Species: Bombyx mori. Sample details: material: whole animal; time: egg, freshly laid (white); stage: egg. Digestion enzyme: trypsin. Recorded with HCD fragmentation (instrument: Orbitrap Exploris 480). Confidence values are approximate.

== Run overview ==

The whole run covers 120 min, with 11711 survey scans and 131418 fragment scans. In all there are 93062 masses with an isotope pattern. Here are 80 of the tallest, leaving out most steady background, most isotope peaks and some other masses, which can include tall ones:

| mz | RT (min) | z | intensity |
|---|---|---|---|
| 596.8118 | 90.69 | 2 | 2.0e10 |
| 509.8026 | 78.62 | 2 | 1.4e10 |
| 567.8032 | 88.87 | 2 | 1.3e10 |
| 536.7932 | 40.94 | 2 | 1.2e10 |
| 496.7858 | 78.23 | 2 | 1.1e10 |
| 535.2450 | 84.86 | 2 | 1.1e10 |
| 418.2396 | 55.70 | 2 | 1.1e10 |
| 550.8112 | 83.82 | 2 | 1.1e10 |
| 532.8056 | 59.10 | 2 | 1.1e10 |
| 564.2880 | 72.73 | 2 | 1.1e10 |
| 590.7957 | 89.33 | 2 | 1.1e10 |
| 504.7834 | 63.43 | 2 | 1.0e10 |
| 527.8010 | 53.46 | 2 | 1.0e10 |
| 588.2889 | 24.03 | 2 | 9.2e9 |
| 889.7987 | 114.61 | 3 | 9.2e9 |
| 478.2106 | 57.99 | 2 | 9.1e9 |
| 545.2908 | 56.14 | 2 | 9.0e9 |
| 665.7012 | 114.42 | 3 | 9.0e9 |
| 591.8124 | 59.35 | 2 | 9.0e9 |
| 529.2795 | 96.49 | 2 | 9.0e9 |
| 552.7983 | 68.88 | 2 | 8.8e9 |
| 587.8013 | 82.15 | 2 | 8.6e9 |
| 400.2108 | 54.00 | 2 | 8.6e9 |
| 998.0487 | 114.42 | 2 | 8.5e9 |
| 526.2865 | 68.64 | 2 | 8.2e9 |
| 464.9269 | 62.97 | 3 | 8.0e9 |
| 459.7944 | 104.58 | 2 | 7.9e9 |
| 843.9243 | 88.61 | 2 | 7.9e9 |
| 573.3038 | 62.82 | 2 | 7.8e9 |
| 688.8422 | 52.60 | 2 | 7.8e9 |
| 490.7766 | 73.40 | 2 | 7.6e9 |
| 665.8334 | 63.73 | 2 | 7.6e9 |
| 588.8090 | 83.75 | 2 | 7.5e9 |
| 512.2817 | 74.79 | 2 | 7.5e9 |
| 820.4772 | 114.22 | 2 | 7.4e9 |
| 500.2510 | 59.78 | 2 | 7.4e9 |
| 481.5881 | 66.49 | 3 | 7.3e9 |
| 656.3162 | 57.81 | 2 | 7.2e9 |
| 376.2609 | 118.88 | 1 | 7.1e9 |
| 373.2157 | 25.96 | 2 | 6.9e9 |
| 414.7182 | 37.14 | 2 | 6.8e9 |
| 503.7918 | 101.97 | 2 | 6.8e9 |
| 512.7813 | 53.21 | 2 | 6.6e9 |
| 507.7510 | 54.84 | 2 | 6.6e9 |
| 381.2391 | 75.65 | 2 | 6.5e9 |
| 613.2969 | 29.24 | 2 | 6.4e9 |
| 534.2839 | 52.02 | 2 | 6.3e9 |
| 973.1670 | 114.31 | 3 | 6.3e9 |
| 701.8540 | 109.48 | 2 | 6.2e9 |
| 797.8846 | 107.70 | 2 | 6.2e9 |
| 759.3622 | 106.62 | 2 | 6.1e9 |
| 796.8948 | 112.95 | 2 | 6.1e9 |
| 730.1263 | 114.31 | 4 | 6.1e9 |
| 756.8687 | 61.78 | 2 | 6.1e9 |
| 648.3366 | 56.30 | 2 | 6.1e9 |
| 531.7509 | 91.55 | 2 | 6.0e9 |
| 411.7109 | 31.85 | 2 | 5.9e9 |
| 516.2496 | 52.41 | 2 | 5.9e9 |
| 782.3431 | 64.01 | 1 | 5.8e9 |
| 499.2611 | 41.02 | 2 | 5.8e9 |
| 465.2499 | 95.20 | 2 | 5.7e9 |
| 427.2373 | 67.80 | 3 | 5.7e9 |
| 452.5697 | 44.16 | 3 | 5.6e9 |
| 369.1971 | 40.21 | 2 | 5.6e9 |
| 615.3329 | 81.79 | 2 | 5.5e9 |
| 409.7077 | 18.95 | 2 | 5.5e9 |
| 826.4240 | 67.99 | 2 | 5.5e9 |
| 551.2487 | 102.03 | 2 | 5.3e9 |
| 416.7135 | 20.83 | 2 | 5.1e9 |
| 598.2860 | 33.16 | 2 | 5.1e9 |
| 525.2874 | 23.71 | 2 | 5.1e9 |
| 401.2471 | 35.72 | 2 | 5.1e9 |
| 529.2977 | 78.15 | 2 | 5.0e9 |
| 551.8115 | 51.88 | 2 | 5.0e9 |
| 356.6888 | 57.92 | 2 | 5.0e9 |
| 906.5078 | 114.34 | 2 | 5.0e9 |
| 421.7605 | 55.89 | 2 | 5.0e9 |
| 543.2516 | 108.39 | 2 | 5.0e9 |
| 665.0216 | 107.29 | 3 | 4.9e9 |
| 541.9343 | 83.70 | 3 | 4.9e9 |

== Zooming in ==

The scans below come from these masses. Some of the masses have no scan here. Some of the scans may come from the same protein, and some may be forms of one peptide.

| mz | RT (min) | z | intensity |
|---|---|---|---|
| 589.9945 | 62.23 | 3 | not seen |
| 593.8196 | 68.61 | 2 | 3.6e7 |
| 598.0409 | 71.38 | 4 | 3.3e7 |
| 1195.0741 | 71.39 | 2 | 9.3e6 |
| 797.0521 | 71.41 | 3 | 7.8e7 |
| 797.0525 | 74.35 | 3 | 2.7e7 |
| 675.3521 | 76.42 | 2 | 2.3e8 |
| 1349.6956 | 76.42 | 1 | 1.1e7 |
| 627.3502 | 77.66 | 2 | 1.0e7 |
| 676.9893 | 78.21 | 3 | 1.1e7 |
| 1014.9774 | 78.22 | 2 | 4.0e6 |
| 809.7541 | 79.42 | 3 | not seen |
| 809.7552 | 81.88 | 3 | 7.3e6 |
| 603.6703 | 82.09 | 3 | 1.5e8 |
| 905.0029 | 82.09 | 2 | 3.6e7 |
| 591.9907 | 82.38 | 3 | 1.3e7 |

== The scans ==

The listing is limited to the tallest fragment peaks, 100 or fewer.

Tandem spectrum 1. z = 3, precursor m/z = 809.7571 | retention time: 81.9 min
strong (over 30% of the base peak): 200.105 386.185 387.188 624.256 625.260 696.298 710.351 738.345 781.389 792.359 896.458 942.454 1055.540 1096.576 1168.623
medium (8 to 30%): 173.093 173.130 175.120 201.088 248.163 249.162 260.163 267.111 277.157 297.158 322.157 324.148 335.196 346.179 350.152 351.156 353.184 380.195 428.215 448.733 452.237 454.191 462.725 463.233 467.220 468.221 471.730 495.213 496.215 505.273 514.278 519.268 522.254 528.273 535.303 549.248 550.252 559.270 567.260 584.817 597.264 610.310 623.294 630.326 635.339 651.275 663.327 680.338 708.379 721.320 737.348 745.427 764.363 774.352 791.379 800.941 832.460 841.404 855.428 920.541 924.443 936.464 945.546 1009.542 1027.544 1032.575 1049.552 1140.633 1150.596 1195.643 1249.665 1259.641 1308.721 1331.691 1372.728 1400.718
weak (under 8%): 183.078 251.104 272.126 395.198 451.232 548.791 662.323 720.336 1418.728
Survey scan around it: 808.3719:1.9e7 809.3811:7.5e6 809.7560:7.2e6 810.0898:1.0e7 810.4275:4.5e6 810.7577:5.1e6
Assignments:
mz,ion
173.093,a2
183.078,b2-H2O
201.088,b2
248.163,y2
272.126,b3
297.158,int(PAQ)
346.179,y5-NH3++
395.198,y3
428.215,b8++
448.733,y7++
462.725,b9-H2O++
471.730,b9++
505.273,y8++
519.268,b10-H2O++
528.273,b10++
548.791,y9++
559.270,b5
584.817,b11++
630.326,y10++
708.379,y5
745.427,y6-CH4SO
832.460,y7-CH4SO
855.428,b8
896.458,y7
924.443,b9-H2O
942.454,b9
945.546,y8-CH4SO
1009.542,y8
1027.544,a10
1032.575,y9-CH4SO
1055.540,b10
1096.576,y9
1140.633,a11
1168.623,b11
1195.643,y10-CH4SO
1259.641,y10
1308.721,y11-CH4SO
1331.691,b12
1372.728,y11
1400.718,b13-H2O
1418.728,b13
Peptide: AEAMRPAQSILYSLSTK(cam)QM(ox)TK (fair)
Protein: a variant or close relative of Vitellogenin (VG, Q27309), if the peptide is right

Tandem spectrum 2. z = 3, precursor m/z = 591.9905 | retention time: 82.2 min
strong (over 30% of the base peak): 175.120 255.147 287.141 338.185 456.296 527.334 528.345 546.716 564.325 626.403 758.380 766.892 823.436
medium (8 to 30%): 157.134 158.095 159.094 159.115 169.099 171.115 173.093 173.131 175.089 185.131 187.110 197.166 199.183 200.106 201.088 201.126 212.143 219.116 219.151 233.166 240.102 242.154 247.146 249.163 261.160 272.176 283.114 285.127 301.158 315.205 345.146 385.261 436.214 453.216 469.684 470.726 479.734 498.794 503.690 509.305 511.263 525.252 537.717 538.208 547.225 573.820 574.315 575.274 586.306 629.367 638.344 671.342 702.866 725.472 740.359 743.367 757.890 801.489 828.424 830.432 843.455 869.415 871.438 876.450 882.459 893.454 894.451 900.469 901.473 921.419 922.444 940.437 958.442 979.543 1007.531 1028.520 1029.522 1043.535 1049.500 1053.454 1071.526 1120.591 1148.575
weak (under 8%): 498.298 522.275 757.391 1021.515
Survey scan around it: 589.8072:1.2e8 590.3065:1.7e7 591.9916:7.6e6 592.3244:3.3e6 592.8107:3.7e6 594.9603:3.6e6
Assignments:
mz,ion
157.134,int(AL-CO)
158.095,y1-NH3
171.115,int(VA)
175.120,y1
185.131,int(AL)
200.106,int(AQ)
242.154,int(IQ)
255.147,y2-NH3
272.176,y2
385.261,y3
456.296,y4
525.252,b9++
527.334,y5
573.820,y11++
626.403,y6
638.344,y12++
702.866,y13++
725.472,y7
757.890,y14-H2O++
758.380,y14-NH3++
766.892,y14++
823.436,y15++
1049.500,b9
1148.575,b10
Peptide: KIQEEEAAQVVAALPR and a sodium ion in place of a proton (+21.982 Da), position not fixed by the fragments (good)
Protein: a variant or close relative of Vitellogenin (VG, Q27309)

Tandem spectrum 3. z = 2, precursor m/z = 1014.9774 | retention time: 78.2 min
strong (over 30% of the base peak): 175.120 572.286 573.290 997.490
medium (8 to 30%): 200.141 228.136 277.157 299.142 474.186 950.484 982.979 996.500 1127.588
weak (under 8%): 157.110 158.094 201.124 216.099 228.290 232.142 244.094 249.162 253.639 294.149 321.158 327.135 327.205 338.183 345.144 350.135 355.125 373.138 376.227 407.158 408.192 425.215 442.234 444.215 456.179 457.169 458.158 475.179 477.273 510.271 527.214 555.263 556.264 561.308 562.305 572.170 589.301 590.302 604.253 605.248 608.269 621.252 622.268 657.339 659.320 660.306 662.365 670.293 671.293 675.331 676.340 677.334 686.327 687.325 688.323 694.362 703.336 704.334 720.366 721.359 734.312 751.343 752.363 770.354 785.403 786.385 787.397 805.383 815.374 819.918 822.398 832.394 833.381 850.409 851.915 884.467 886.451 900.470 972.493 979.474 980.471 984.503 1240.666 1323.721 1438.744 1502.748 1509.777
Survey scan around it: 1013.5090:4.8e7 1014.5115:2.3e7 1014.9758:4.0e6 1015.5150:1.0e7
Assignments:
mz,ion
157.110,y1-H2O
158.094,y1-NH3
175.120,y1
299.142,a2
327.135,b2
456.179,b3
510.271,y4
527.214,b4
657.339,y5
662.365,y11-CH4SO++
694.362,y11++
751.343,b12-H2O++
785.403,y6
787.397,y13++
819.918,y14-CH4SO++
851.915,y14++
884.467,y7
982.979,prec-CH4SO++
1127.588,y9
1240.666,y10
1323.721,y11-CH4SO
1438.744,y12-CH4SO
1502.748,y12
1509.777,y13-CH4SO
Peptide: YYEAN(deam)M(ox)IKDVQFTYAR (good)
Protein: a variant or close relative of Vitellogenin (VG, Q27309)

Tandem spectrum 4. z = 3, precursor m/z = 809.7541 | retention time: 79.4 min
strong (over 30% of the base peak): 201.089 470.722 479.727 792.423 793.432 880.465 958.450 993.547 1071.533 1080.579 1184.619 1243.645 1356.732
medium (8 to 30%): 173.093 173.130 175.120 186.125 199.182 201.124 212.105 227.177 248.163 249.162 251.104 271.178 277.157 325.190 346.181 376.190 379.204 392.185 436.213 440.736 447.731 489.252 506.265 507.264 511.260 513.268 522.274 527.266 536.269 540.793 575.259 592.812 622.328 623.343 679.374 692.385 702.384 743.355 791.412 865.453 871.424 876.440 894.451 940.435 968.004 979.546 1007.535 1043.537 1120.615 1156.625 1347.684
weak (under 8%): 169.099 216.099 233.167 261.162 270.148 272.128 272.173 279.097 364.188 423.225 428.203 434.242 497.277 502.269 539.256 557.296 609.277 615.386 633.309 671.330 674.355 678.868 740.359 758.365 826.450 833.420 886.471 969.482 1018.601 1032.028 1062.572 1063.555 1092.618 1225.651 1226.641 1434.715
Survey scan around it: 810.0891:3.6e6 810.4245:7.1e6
Assignments:
mz,ion
169.099,int(PA)
173.093,a2
173.130,int(SI-CO)
199.182,int(IL-CO)
201.089,b2
201.124,int(SI)
216.099,int(QS)
227.177,int(IL)
248.163,y2
249.162,int(LY-CO)
251.104,int(YS)
272.128,b3
277.157,int(LY)
346.181,int(LYS-H2O)
364.188,int(LYS)
379.204,y3
436.213,b8++
440.736,y7++
470.722,b9-H2O++
479.727,b9++
489.252,y4-H2O
497.277,y8++
502.269,int(STK(cam)Q)
507.264,y4
527.266,b10-H2O++
536.269,b10++
540.793,y9++
592.812,b11++
622.328,y10++
678.868,y11++
679.374,y11++ isotope
692.385,y5
743.355,b7
793.432,y6
871.424,b8
880.465,y7
894.451,b9-CH4SO
940.435,b9-H2O
958.450,b9
993.547,y8
1007.535,b10-CH4SO
1043.537,a10
1062.572,y9-H2O
1063.555,y9-NH3
1071.533,b10
1080.579,y9
1120.615,b11-CH4SO
1156.625,a11
1184.619,b11
1243.645,y10
1347.684,b12
1356.732,y11
1434.715,b13
Peptide: AEAM(ox)RPAQSILYSLSTK(cam)QMTK (good)
Protein: a variant or close relative of Vitellogenin (VG, Q27309)

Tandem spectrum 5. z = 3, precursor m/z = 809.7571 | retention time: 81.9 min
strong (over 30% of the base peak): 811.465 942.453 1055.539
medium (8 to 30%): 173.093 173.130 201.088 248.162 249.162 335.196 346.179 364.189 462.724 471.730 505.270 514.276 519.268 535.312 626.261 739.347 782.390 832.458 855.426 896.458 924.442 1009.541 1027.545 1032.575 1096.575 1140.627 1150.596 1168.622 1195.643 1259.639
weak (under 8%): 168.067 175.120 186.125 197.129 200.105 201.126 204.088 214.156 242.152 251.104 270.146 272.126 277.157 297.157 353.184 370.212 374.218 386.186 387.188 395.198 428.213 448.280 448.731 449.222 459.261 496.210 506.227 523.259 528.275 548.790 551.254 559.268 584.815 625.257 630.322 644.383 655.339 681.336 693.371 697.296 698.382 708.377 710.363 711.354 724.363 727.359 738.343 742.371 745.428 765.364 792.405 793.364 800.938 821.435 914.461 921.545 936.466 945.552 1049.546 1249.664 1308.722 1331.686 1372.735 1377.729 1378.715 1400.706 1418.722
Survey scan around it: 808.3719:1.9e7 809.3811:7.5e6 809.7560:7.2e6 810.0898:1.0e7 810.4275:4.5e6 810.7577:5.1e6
Same precursor as scan 4, but 2 min later. A modification may sit on another residue here, which would move the fragments between the two sites. The peaks in common include scan 4's b2, b3 and y2.
Assignments:
mz,ion
173.093,a2
173.130,int(SI-CO)
200.105,int(AQ)
201.088,b2
201.126,int(SI)
248.162,y2
249.162,int(LY-CO)
251.104,int(YS)
272.126,b3
277.157,int(LY)
297.157,int(PAQ)
346.179,y5-NH3++
364.189,int(LYS)
395.198,y3
428.213,b8++
448.731,y7++
459.261,y4-CH4SO
462.724,b9-H2O++
471.730,b9++
505.270,y8++
506.227,y4-NH3
519.268,b10-H2O++
523.259,y4
528.275,b10++
548.790,y9++
559.268,b5
584.815,b11++
630.322,y10++
708.377,y5
727.359,b7
745.428,y6-CH4SO
792.405,y6-NH3
832.458,y7-CH4SO
855.426,b8
896.458,y7
914.461,a9
924.442,b9-H2O
942.453,b9
1009.541,y8
1027.545,a10
1032.575,y9-CH4SO
1055.539,b10
1096.575,y9
1140.627,a11
1168.622,b11
1195.643,y10-CH4SO
1259.639,y10
1308.722,y11-CH4SO
1331.686,b12
1372.735,y11
1400.706,b13-H2O
1418.722,b13
Peptide: AEAMRPAQSILYSLSTK(cam)QM(ox)TK (good)
Protein: a variant or close relative of Vitellogenin (VG, Q27309)

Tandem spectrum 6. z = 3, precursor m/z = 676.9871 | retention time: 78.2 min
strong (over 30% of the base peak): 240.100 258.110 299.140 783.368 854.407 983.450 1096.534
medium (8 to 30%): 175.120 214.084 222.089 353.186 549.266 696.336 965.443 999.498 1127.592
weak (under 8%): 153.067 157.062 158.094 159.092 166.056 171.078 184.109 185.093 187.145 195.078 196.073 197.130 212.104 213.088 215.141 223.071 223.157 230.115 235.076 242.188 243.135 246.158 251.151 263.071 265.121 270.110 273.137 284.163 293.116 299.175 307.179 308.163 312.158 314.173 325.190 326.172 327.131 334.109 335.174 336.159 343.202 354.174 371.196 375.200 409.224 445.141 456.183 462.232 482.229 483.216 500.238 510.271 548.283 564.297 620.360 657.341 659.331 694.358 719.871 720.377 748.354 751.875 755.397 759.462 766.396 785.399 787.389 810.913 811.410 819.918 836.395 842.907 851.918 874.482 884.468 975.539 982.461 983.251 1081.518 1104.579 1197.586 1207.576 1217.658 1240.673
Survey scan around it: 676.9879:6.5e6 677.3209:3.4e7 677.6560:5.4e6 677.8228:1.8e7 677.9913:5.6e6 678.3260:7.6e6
Same neutral mass as scan 3, at another charge and at about the same time. Shared peaks include scan 3's y5, y6, y7, y9, y10, y11++, y13++ and y14++.
Assignments:
mz,ion
158.094,y1-NH3
175.120,y1
246.158,y2
299.140,a2
327.131,b2
334.109,int(AN(deam)M(ox))
336.159,int(TYA)
343.202,int(KDV)
409.224,y3
456.183,b3
510.271,y4
564.297,y9++
657.341,y5
694.358,y11++
719.871,y12-CH4SO++
720.377,y12-CH4SO++ isotope
751.875,y12++
755.397,y13-CH4SO++
785.399,y6
787.389,y13++
819.918,y14-CH4SO++
842.907,y14-H2O++
851.918,y14++
884.468,y7
982.461,y8-NH3
999.498,y8
1127.592,y9
1240.673,y10
Peptide: YYEAN(deam)M(ox)IKDVQFTYAR (firm)
Protein: a variant or close relative of Vitellogenin (VG, Q27309)

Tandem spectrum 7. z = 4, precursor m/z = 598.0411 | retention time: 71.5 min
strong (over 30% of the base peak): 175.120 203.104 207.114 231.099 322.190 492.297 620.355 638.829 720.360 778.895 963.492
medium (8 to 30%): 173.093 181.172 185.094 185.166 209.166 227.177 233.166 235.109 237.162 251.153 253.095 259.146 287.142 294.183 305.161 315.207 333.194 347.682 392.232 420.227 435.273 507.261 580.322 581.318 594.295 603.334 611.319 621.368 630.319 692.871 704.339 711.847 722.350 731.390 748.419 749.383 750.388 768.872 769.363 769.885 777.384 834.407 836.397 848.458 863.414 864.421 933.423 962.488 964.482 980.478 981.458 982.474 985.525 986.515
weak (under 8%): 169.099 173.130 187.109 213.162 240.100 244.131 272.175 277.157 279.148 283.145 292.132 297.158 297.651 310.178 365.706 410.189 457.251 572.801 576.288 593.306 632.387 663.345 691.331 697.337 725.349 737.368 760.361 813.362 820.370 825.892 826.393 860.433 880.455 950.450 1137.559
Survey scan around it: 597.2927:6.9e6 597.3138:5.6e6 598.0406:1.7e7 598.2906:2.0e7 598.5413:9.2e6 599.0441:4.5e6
Assignments:
mz,ion
175.120,y1
227.177,a2
237.162,b2-H2O
251.153,int(IH)
253.095,int(HD)
297.651,b5++
305.161,y2-NH3
322.190,y2
392.232,b3
410.189,b7-NH3++
435.273,y3
492.297,y4
507.261,b4
572.801,y9-NH3++
576.288,b5-H2O
581.318,y9++
594.295,b5
603.334,y5-NH3
620.355,y5
630.319,y10-NH3++
638.829,y10++
704.339,b6-H2O
711.847,y11-NH3++
720.360,y11++
722.350,b6
731.390,y6-NH3
748.419,y6
768.872,y12-NH3++
777.384,y12++
825.892,y13-NH3++
826.393,y13-NH3++ isotope
834.407,y13++
836.397,b7
933.423,b8-NH3
950.450,b8
Peptide: (fo)-IIHDSQNNYDREQQQGLFR (good)
Protein: a variant or close relative of Vitellogenin (VG, Q27309)

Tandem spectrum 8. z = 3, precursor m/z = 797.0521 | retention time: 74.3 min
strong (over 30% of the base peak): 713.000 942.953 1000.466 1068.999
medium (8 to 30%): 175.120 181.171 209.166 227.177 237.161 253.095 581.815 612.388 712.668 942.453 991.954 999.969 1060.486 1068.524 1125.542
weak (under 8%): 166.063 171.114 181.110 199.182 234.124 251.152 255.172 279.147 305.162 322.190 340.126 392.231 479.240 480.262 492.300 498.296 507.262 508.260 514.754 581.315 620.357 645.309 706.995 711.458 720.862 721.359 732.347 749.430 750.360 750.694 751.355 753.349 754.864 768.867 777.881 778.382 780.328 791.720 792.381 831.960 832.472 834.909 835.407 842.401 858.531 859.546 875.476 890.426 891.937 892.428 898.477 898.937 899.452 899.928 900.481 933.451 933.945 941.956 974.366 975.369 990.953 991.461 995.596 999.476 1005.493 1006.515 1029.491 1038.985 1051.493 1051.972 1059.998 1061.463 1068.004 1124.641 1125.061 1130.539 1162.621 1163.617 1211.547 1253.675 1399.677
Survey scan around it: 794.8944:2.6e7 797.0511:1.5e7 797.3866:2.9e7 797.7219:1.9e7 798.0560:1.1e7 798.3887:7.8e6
Assignments:
mz,ion
175.120,y1
227.177,a2
237.161,b2-H2O
255.172,b2
305.162,y2-NH3
322.190,y2
392.231,b3
492.300,y4
507.262,b4
581.315,y9++
620.357,y5
768.867,y12-NH3++
933.451,y15-NH3++
941.956,y15++
990.953,y16-NH3++
999.476,y16++
1068.004,y17++
Peptide: (fo)-IIHDSQNNYDREQQQGLFR (speculative)
Protein: a variant or close relative of Vitellogenin (VG, Q27309), if the peptide is right

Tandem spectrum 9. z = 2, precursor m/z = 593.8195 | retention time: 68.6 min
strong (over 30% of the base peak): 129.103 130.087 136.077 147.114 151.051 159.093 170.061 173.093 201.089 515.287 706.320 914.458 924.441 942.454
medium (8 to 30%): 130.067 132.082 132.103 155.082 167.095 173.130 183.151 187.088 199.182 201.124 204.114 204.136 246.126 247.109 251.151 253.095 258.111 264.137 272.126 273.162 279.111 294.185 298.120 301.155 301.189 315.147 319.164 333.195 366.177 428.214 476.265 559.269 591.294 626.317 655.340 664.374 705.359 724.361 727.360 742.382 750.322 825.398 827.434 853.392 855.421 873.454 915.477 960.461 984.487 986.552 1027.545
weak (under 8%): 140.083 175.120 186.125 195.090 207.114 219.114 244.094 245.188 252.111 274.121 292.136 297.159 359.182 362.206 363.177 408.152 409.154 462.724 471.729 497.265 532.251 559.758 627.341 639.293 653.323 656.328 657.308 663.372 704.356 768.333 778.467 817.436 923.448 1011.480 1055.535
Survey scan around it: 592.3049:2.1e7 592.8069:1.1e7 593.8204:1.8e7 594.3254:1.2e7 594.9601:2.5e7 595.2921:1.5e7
Compared with scan 5, this peptide measures about 1240.63 Da lighter. Shared peaks include scan 5's b3, b5, b7, b8, b8++, b9, b9++ and b10.
Assignments:
mz,ion
132.103,y1
173.093,a2
201.089,b2
245.188,y2
272.126,b3
297.159,int(PAQ)
428.214,b8++
462.724,b9-H2O++
471.729,b9++
559.269,b5
639.293,b6-NH3
656.328,b6
727.360,b7
855.421,b8
914.458,a9
924.441,b9-H2O
942.454,b9
986.552,y9
1027.545,a10
1055.535,b10
Peptide: AEAMRPAQSIL (firm)
Protein: a variant or close relative of Vitellogenin (VG, Q27309)

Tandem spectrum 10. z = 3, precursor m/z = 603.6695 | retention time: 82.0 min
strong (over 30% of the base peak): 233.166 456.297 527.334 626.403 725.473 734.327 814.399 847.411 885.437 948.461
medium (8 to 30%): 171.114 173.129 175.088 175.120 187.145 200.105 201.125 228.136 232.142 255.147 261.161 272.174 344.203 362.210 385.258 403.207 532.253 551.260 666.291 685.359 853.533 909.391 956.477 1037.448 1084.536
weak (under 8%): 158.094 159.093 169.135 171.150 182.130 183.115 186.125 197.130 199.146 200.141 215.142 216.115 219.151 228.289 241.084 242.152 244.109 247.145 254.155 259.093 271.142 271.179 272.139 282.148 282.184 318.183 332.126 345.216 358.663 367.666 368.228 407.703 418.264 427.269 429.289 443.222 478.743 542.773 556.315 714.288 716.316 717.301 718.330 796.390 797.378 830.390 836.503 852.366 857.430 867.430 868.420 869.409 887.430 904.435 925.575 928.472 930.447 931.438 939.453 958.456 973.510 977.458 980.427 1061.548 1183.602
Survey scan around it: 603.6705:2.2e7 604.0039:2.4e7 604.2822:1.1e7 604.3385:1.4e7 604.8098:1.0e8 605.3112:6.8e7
Relative to scan 2, the neutral mass is about 35.04 Da heavier. The peaks in common include that scan's y1, y2, y3, y4, y5, y6 and y7. Shifted by that mass, divided by the ion's charge: that scan's b9 to 1084.536, b9++ to 542.773, b10 to 1183.602.
Assignments:
mz,ion
158.094,y1-NH3
171.114,int(VA)
171.150,int(VV-CO)
175.120,y1
199.146,int(VV)
200.105,int(AQ)
200.141,int(QV-CO)
228.136,int(QV)
241.084,int(EE-H2O)
242.152,int(IQ)
255.147,y2-NH3
259.093,int(EE)
271.142,int(AAQ)
272.174,y2
282.184,b2-NH3
368.228,y3-NH3
385.258,y3
407.703,b6++
427.269,b3
443.222,b7++
456.297,y4
478.743,b8++
527.334,y5
542.773,b9++
556.315,b4
626.403,y6
685.359,b5
725.473,y7
796.390,b6-H2O
797.378,b6-NH3
814.399,b6
836.503,y8-NH3
853.533,y8
867.430,b7-H2O
868.420,b7-NH3
885.437,b7
939.453,b8-NH3
956.477,b8
1084.536,b9
1183.602,b10
Peptide: K(cam)IQEEEAAQVVAALPR (fair) or (cam)-KIQEEEAAQVVAALPR (speculative)
Protein: a variant or close relative of Vitellogenin (VG, Q27309)

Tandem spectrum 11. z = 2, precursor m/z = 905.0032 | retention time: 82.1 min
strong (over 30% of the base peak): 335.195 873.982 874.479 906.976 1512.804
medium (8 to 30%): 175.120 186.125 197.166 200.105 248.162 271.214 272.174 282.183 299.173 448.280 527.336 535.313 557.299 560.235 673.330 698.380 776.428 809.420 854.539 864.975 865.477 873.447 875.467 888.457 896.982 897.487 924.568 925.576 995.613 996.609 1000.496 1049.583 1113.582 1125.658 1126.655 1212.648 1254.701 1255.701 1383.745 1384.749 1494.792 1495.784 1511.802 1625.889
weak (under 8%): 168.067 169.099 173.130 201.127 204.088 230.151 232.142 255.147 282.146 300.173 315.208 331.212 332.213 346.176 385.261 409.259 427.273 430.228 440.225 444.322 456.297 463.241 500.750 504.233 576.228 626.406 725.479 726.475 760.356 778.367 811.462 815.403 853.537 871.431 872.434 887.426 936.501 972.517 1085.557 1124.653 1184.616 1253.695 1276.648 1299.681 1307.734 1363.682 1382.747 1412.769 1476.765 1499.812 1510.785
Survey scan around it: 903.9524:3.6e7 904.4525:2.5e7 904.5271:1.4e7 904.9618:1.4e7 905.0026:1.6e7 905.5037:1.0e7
Relative to scan 2, the neutral mass is about 35.04 Da heavier. Recurring here: scan 2's y1, y2, y3, y4, y5, y6 and y7.
Assignments:
mz,ion
175.120,y1
255.147,y2-NH3
271.214,a2
272.174,y2
282.183,b2-NH3
385.261,y3
409.259,b3-H2O
427.273,b3
456.297,y4
527.336,y5
626.406,y6
725.479,y7
853.537,y8
924.568,y9
925.576,y9 isotope
995.613,y10
1124.653,y11
1253.695,y12
1382.747,y13
1510.785,y14
Peptide: K(cam)IQEEEAAQVVAALPR (fair) or (cam)-KIQEEEAAQVVAALPR (speculative)
Protein: a variant or close relative of Vitellogenin (VG, Q27309)

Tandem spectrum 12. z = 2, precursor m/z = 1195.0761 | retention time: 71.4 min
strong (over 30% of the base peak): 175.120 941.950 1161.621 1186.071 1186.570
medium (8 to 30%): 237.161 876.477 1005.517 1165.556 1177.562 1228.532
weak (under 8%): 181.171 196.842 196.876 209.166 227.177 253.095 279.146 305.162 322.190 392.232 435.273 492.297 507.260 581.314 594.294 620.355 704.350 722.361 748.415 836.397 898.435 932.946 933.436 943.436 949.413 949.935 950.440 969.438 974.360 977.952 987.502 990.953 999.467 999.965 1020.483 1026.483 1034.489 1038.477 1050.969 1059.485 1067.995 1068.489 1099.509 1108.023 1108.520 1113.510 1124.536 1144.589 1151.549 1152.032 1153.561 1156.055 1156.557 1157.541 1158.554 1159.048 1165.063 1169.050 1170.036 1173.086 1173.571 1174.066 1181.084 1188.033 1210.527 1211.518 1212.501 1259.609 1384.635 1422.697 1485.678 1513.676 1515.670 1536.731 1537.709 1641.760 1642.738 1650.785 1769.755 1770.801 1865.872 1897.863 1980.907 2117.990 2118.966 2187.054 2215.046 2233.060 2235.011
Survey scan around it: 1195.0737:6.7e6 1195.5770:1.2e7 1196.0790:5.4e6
Assignments:
mz,ion
175.120,y1
227.177,a2
237.161,b2-H2O
253.095,int(HD)
305.162,y2-NH3
322.190,y2
392.232,b3
435.273,y3
492.297,y4
507.260,b4
581.314,y9++
594.294,b5
620.355,y5
748.415,y6
836.397,b7
876.477,y7
898.435,y14++
932.946,y15-H2O++
933.436,y15-NH3++
941.950,y15++
950.440,b8
969.438,b16-NH3++
977.952,b16++
987.502,y8-H2O
990.953,y16-NH3++
999.467,y16++
999.965,y16++ isotope
1005.517,y8
1034.489,b17++
1059.485,y17-NH3++
1067.995,y17++
1068.489,y17++ isotope
1099.509,b18-NH3++
1108.023,b18++
1108.520,b18++ isotope
1113.510,b9
1124.536,y18++
1144.589,y9-NH3
1161.621,y9
1186.071,prec-H2O++
1186.570,prec-NH3++
1210.527,b10-H2O
1228.532,b10
1384.635,b11
1422.697,y11-NH3
1485.678,a12
1513.676,b12
1536.731,y12-NH3
1650.785,y13-NH3
1865.872,y15-NH3
1897.863,b15
1980.907,y16-NH3
2215.046,b18
Peptide: (fo)-IIHDSQNNYDREQQQGLFR (speculative)
Protein: a variant or close relative of Vitellogenin (VG, Q27309), if the peptide is right

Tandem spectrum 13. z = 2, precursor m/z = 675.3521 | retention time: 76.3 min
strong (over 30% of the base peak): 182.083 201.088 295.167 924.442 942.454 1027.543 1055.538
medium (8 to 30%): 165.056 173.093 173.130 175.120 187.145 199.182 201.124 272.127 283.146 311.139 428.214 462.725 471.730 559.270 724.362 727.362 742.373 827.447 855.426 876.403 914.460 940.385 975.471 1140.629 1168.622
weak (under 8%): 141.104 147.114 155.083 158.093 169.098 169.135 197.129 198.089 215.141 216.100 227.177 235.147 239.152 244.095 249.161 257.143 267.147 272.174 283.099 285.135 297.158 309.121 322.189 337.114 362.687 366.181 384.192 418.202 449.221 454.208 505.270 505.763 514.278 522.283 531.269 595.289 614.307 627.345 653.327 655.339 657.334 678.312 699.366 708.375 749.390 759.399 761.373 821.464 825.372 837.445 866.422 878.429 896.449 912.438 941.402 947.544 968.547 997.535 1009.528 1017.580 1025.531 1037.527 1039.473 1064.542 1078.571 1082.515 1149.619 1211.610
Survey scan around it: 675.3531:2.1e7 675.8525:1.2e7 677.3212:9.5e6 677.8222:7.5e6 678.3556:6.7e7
Relative to scan 9, the neutral mass is about 163.07 Da heavier. Recurring here: scan 9's b3, b5, b7, b8, b8++, b9, b9++ and b10. Shifted by that mass: scan 9's y1 to 295.167 (y2 here), y9 to 1149.619 (y10 here).
Assignments:
mz,ion
141.104,int(PA-CO)
169.098,int(PA)
173.093,a2
173.130,int(SI-CO)
182.083,y1
198.089,int(QS-H2O)
199.182,int(IL-CO)
201.088,b2
201.124,int(SI)
216.100,int(QS)
227.177,int(IL)
272.127,b3
295.167,y2
297.158,int(PAQ)
384.192,int(PAQS)
428.214,b8++
462.725,b9-H2O++
471.730,b9++
559.270,b5
699.366,a7
727.362,b7
855.426,b8
914.460,a9
924.442,b9-H2O
942.454,b9
947.544,y8
1027.543,a10
1037.527,b10-H2O
1055.538,b10
1078.571,y9
1140.629,a11
1149.619,y10
1168.622,b11
Peptide: AEAMRPAQSILY (firm)
Protein: a variant or close relative of Vitellogenin (VG, Q27309)

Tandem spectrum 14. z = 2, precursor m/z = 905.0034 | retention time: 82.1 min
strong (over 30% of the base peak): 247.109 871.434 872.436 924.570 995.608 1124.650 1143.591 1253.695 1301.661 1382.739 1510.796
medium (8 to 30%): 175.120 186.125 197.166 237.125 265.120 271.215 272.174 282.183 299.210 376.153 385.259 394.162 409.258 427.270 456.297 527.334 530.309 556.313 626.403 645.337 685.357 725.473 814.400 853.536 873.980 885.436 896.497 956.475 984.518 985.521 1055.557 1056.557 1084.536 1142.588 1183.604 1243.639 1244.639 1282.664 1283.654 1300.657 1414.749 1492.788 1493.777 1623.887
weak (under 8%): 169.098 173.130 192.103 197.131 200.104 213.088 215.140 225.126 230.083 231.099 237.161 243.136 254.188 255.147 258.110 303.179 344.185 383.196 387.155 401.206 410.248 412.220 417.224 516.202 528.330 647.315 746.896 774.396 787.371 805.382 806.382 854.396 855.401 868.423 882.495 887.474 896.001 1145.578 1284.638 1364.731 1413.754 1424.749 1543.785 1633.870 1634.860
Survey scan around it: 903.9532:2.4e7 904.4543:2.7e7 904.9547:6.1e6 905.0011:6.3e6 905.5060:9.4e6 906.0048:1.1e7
Against scan 2, this peptide measures about 35.04 Da heavier. Recurring here: that scan's y1, y2, y3, y4, y5, y6 and y7. Moved by the same mass: that scan's b9 to 1084.536, b10 to 1183.604.
Assignments:
mz,ion
175.120,y1
200.104,int(AQ)
255.147,y2-NH3
258.110,int(QE)
271.215,a2
272.174,y2
282.183,b2-NH3
299.210,b2
385.259,y3
387.155,int(QEE)
409.258,b3-H2O
427.270,b3
456.297,y4
527.334,y5
556.313,b4
626.403,y6
685.357,b5
725.473,y7
746.896,y14-H2O++
814.400,b6
853.536,y8
885.436,b7
896.001,prec-H2O++
896.497,prec-NH3++
924.570,y9
956.475,b8
995.608,y10
1084.536,b9
1124.650,y11
1183.604,b10
1253.695,y12
1282.664,b11
1364.731,y13-H2O
1382.739,y13
1424.749,b13
1492.788,y14-H2O
1493.777,y14-NH3
1510.796,y14
1623.887,y15
Peptide: K(cam)IQEEEAAQVVAALPR (tentative) or (cam)-KIQEEEAAQVVAALPR (speculative)
Protein: a variant or close relative of Vitellogenin (VG, Q27309)

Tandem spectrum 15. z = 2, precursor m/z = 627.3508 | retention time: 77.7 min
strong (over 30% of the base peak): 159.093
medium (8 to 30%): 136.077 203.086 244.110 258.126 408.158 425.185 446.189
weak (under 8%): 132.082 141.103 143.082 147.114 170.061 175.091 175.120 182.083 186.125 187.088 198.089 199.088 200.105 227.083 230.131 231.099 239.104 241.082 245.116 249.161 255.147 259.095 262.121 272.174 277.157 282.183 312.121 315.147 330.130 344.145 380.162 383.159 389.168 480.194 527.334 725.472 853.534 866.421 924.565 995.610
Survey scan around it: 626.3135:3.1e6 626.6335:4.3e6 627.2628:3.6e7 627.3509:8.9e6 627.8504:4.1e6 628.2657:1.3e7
Relative to scan 2, this peptide measures about 520.26 Da lighter. The peaks in common include scan 2's y1, y2, y5 and y7.
Assignments:
mz,ion
175.120,y1
231.099,a2
241.082,b2-H2O
255.147,y2-NH3
259.095,b2
272.174,y2
312.121,b3-H2O
330.130,b3
383.159,b4-H2O
527.334,y5
725.472,y7
853.534,y8
924.565,y9
995.610,y10
Peptide: EEAAQVVAALPR (good)
Protein: a variant or close relative of Vitellogenin (VG, Q27309)

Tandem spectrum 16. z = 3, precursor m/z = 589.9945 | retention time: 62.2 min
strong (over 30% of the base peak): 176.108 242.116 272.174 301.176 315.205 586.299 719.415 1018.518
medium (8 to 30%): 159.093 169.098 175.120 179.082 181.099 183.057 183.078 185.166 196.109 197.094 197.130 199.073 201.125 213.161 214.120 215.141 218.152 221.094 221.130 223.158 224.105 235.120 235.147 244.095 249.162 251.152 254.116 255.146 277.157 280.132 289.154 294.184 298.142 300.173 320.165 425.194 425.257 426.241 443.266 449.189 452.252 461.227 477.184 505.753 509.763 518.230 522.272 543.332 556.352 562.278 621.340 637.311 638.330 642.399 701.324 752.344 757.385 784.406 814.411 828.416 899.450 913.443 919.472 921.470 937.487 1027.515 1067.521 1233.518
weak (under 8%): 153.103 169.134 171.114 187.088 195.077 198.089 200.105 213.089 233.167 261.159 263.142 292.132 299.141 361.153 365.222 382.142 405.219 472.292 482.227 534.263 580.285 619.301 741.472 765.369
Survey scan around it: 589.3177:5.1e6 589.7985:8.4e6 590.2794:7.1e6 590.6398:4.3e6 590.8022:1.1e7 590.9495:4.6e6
Assignments: nothing assigned
Peptide: unassigned

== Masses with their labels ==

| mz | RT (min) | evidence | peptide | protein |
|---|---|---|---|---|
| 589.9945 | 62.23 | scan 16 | not assigned | - |
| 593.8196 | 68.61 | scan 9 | AEAMRPAQSIL | a variant or close relative of VG |
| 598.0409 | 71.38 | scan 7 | (fo)-IIHDSQNNYDREQQQGLFR | a variant or close relative of VG |
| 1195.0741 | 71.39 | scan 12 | (fo)-IIHDSQNNYDREQQQGLFR (only a guess) | a variant or close relative of VG, if the peptide is right |
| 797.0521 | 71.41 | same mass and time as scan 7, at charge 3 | (fo)-IIHDSQNNYDREQQQGLFR | a variant or close relative of VG |
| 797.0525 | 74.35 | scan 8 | (fo)-IIHDSQNNYDREQQQGLFR (only a guess) | a variant or close relative of VG, if the peptide is right |
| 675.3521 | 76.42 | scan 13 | AEAMRPAQSILY | a variant or close relative of VG |
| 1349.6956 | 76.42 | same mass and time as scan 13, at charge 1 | AEAMRPAQSILY | a variant or close relative of VG |
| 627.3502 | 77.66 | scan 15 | EEAAQVVAALPR | a variant or close relative of VG |
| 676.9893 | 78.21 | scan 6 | YYEAN(deam)M(ox)IKDVQFTYAR | a variant or close relative of VG |
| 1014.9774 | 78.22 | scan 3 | YYEAN(deam)M(ox)IKDVQFTYAR | a variant or close relative of VG |
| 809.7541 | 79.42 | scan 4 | AEAM(ox)RPAQSILYSLSTK(cam)QMTK | a variant or close relative of VG |
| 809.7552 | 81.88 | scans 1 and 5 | AEAMRPAQSILYSLSTK(cam)QM(ox)TK | a variant or close relative of VG |
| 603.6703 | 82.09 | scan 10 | K(cam)IQEEEAAQVVAALPR (site uncertain) | a variant or close relative of VG |
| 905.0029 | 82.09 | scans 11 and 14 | K(cam)IQEEEAAQVVAALPR (site uncertain) | a variant or close relative of VG |
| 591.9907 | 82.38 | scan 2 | KIQEEEAAQVVAALPR with a sodium ion in place of a proton (+21.982 Da); the site is not settled | a variant or close relative of VG |

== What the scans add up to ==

- Scans 2, 3, 4, 5, 6, 7, 9, 10, 11, 13, 14 and 15: 7 peptides of Vitellogenin (VG, Q27309) or of its close relatives. Scans 1, 8 and 12 may belong here too.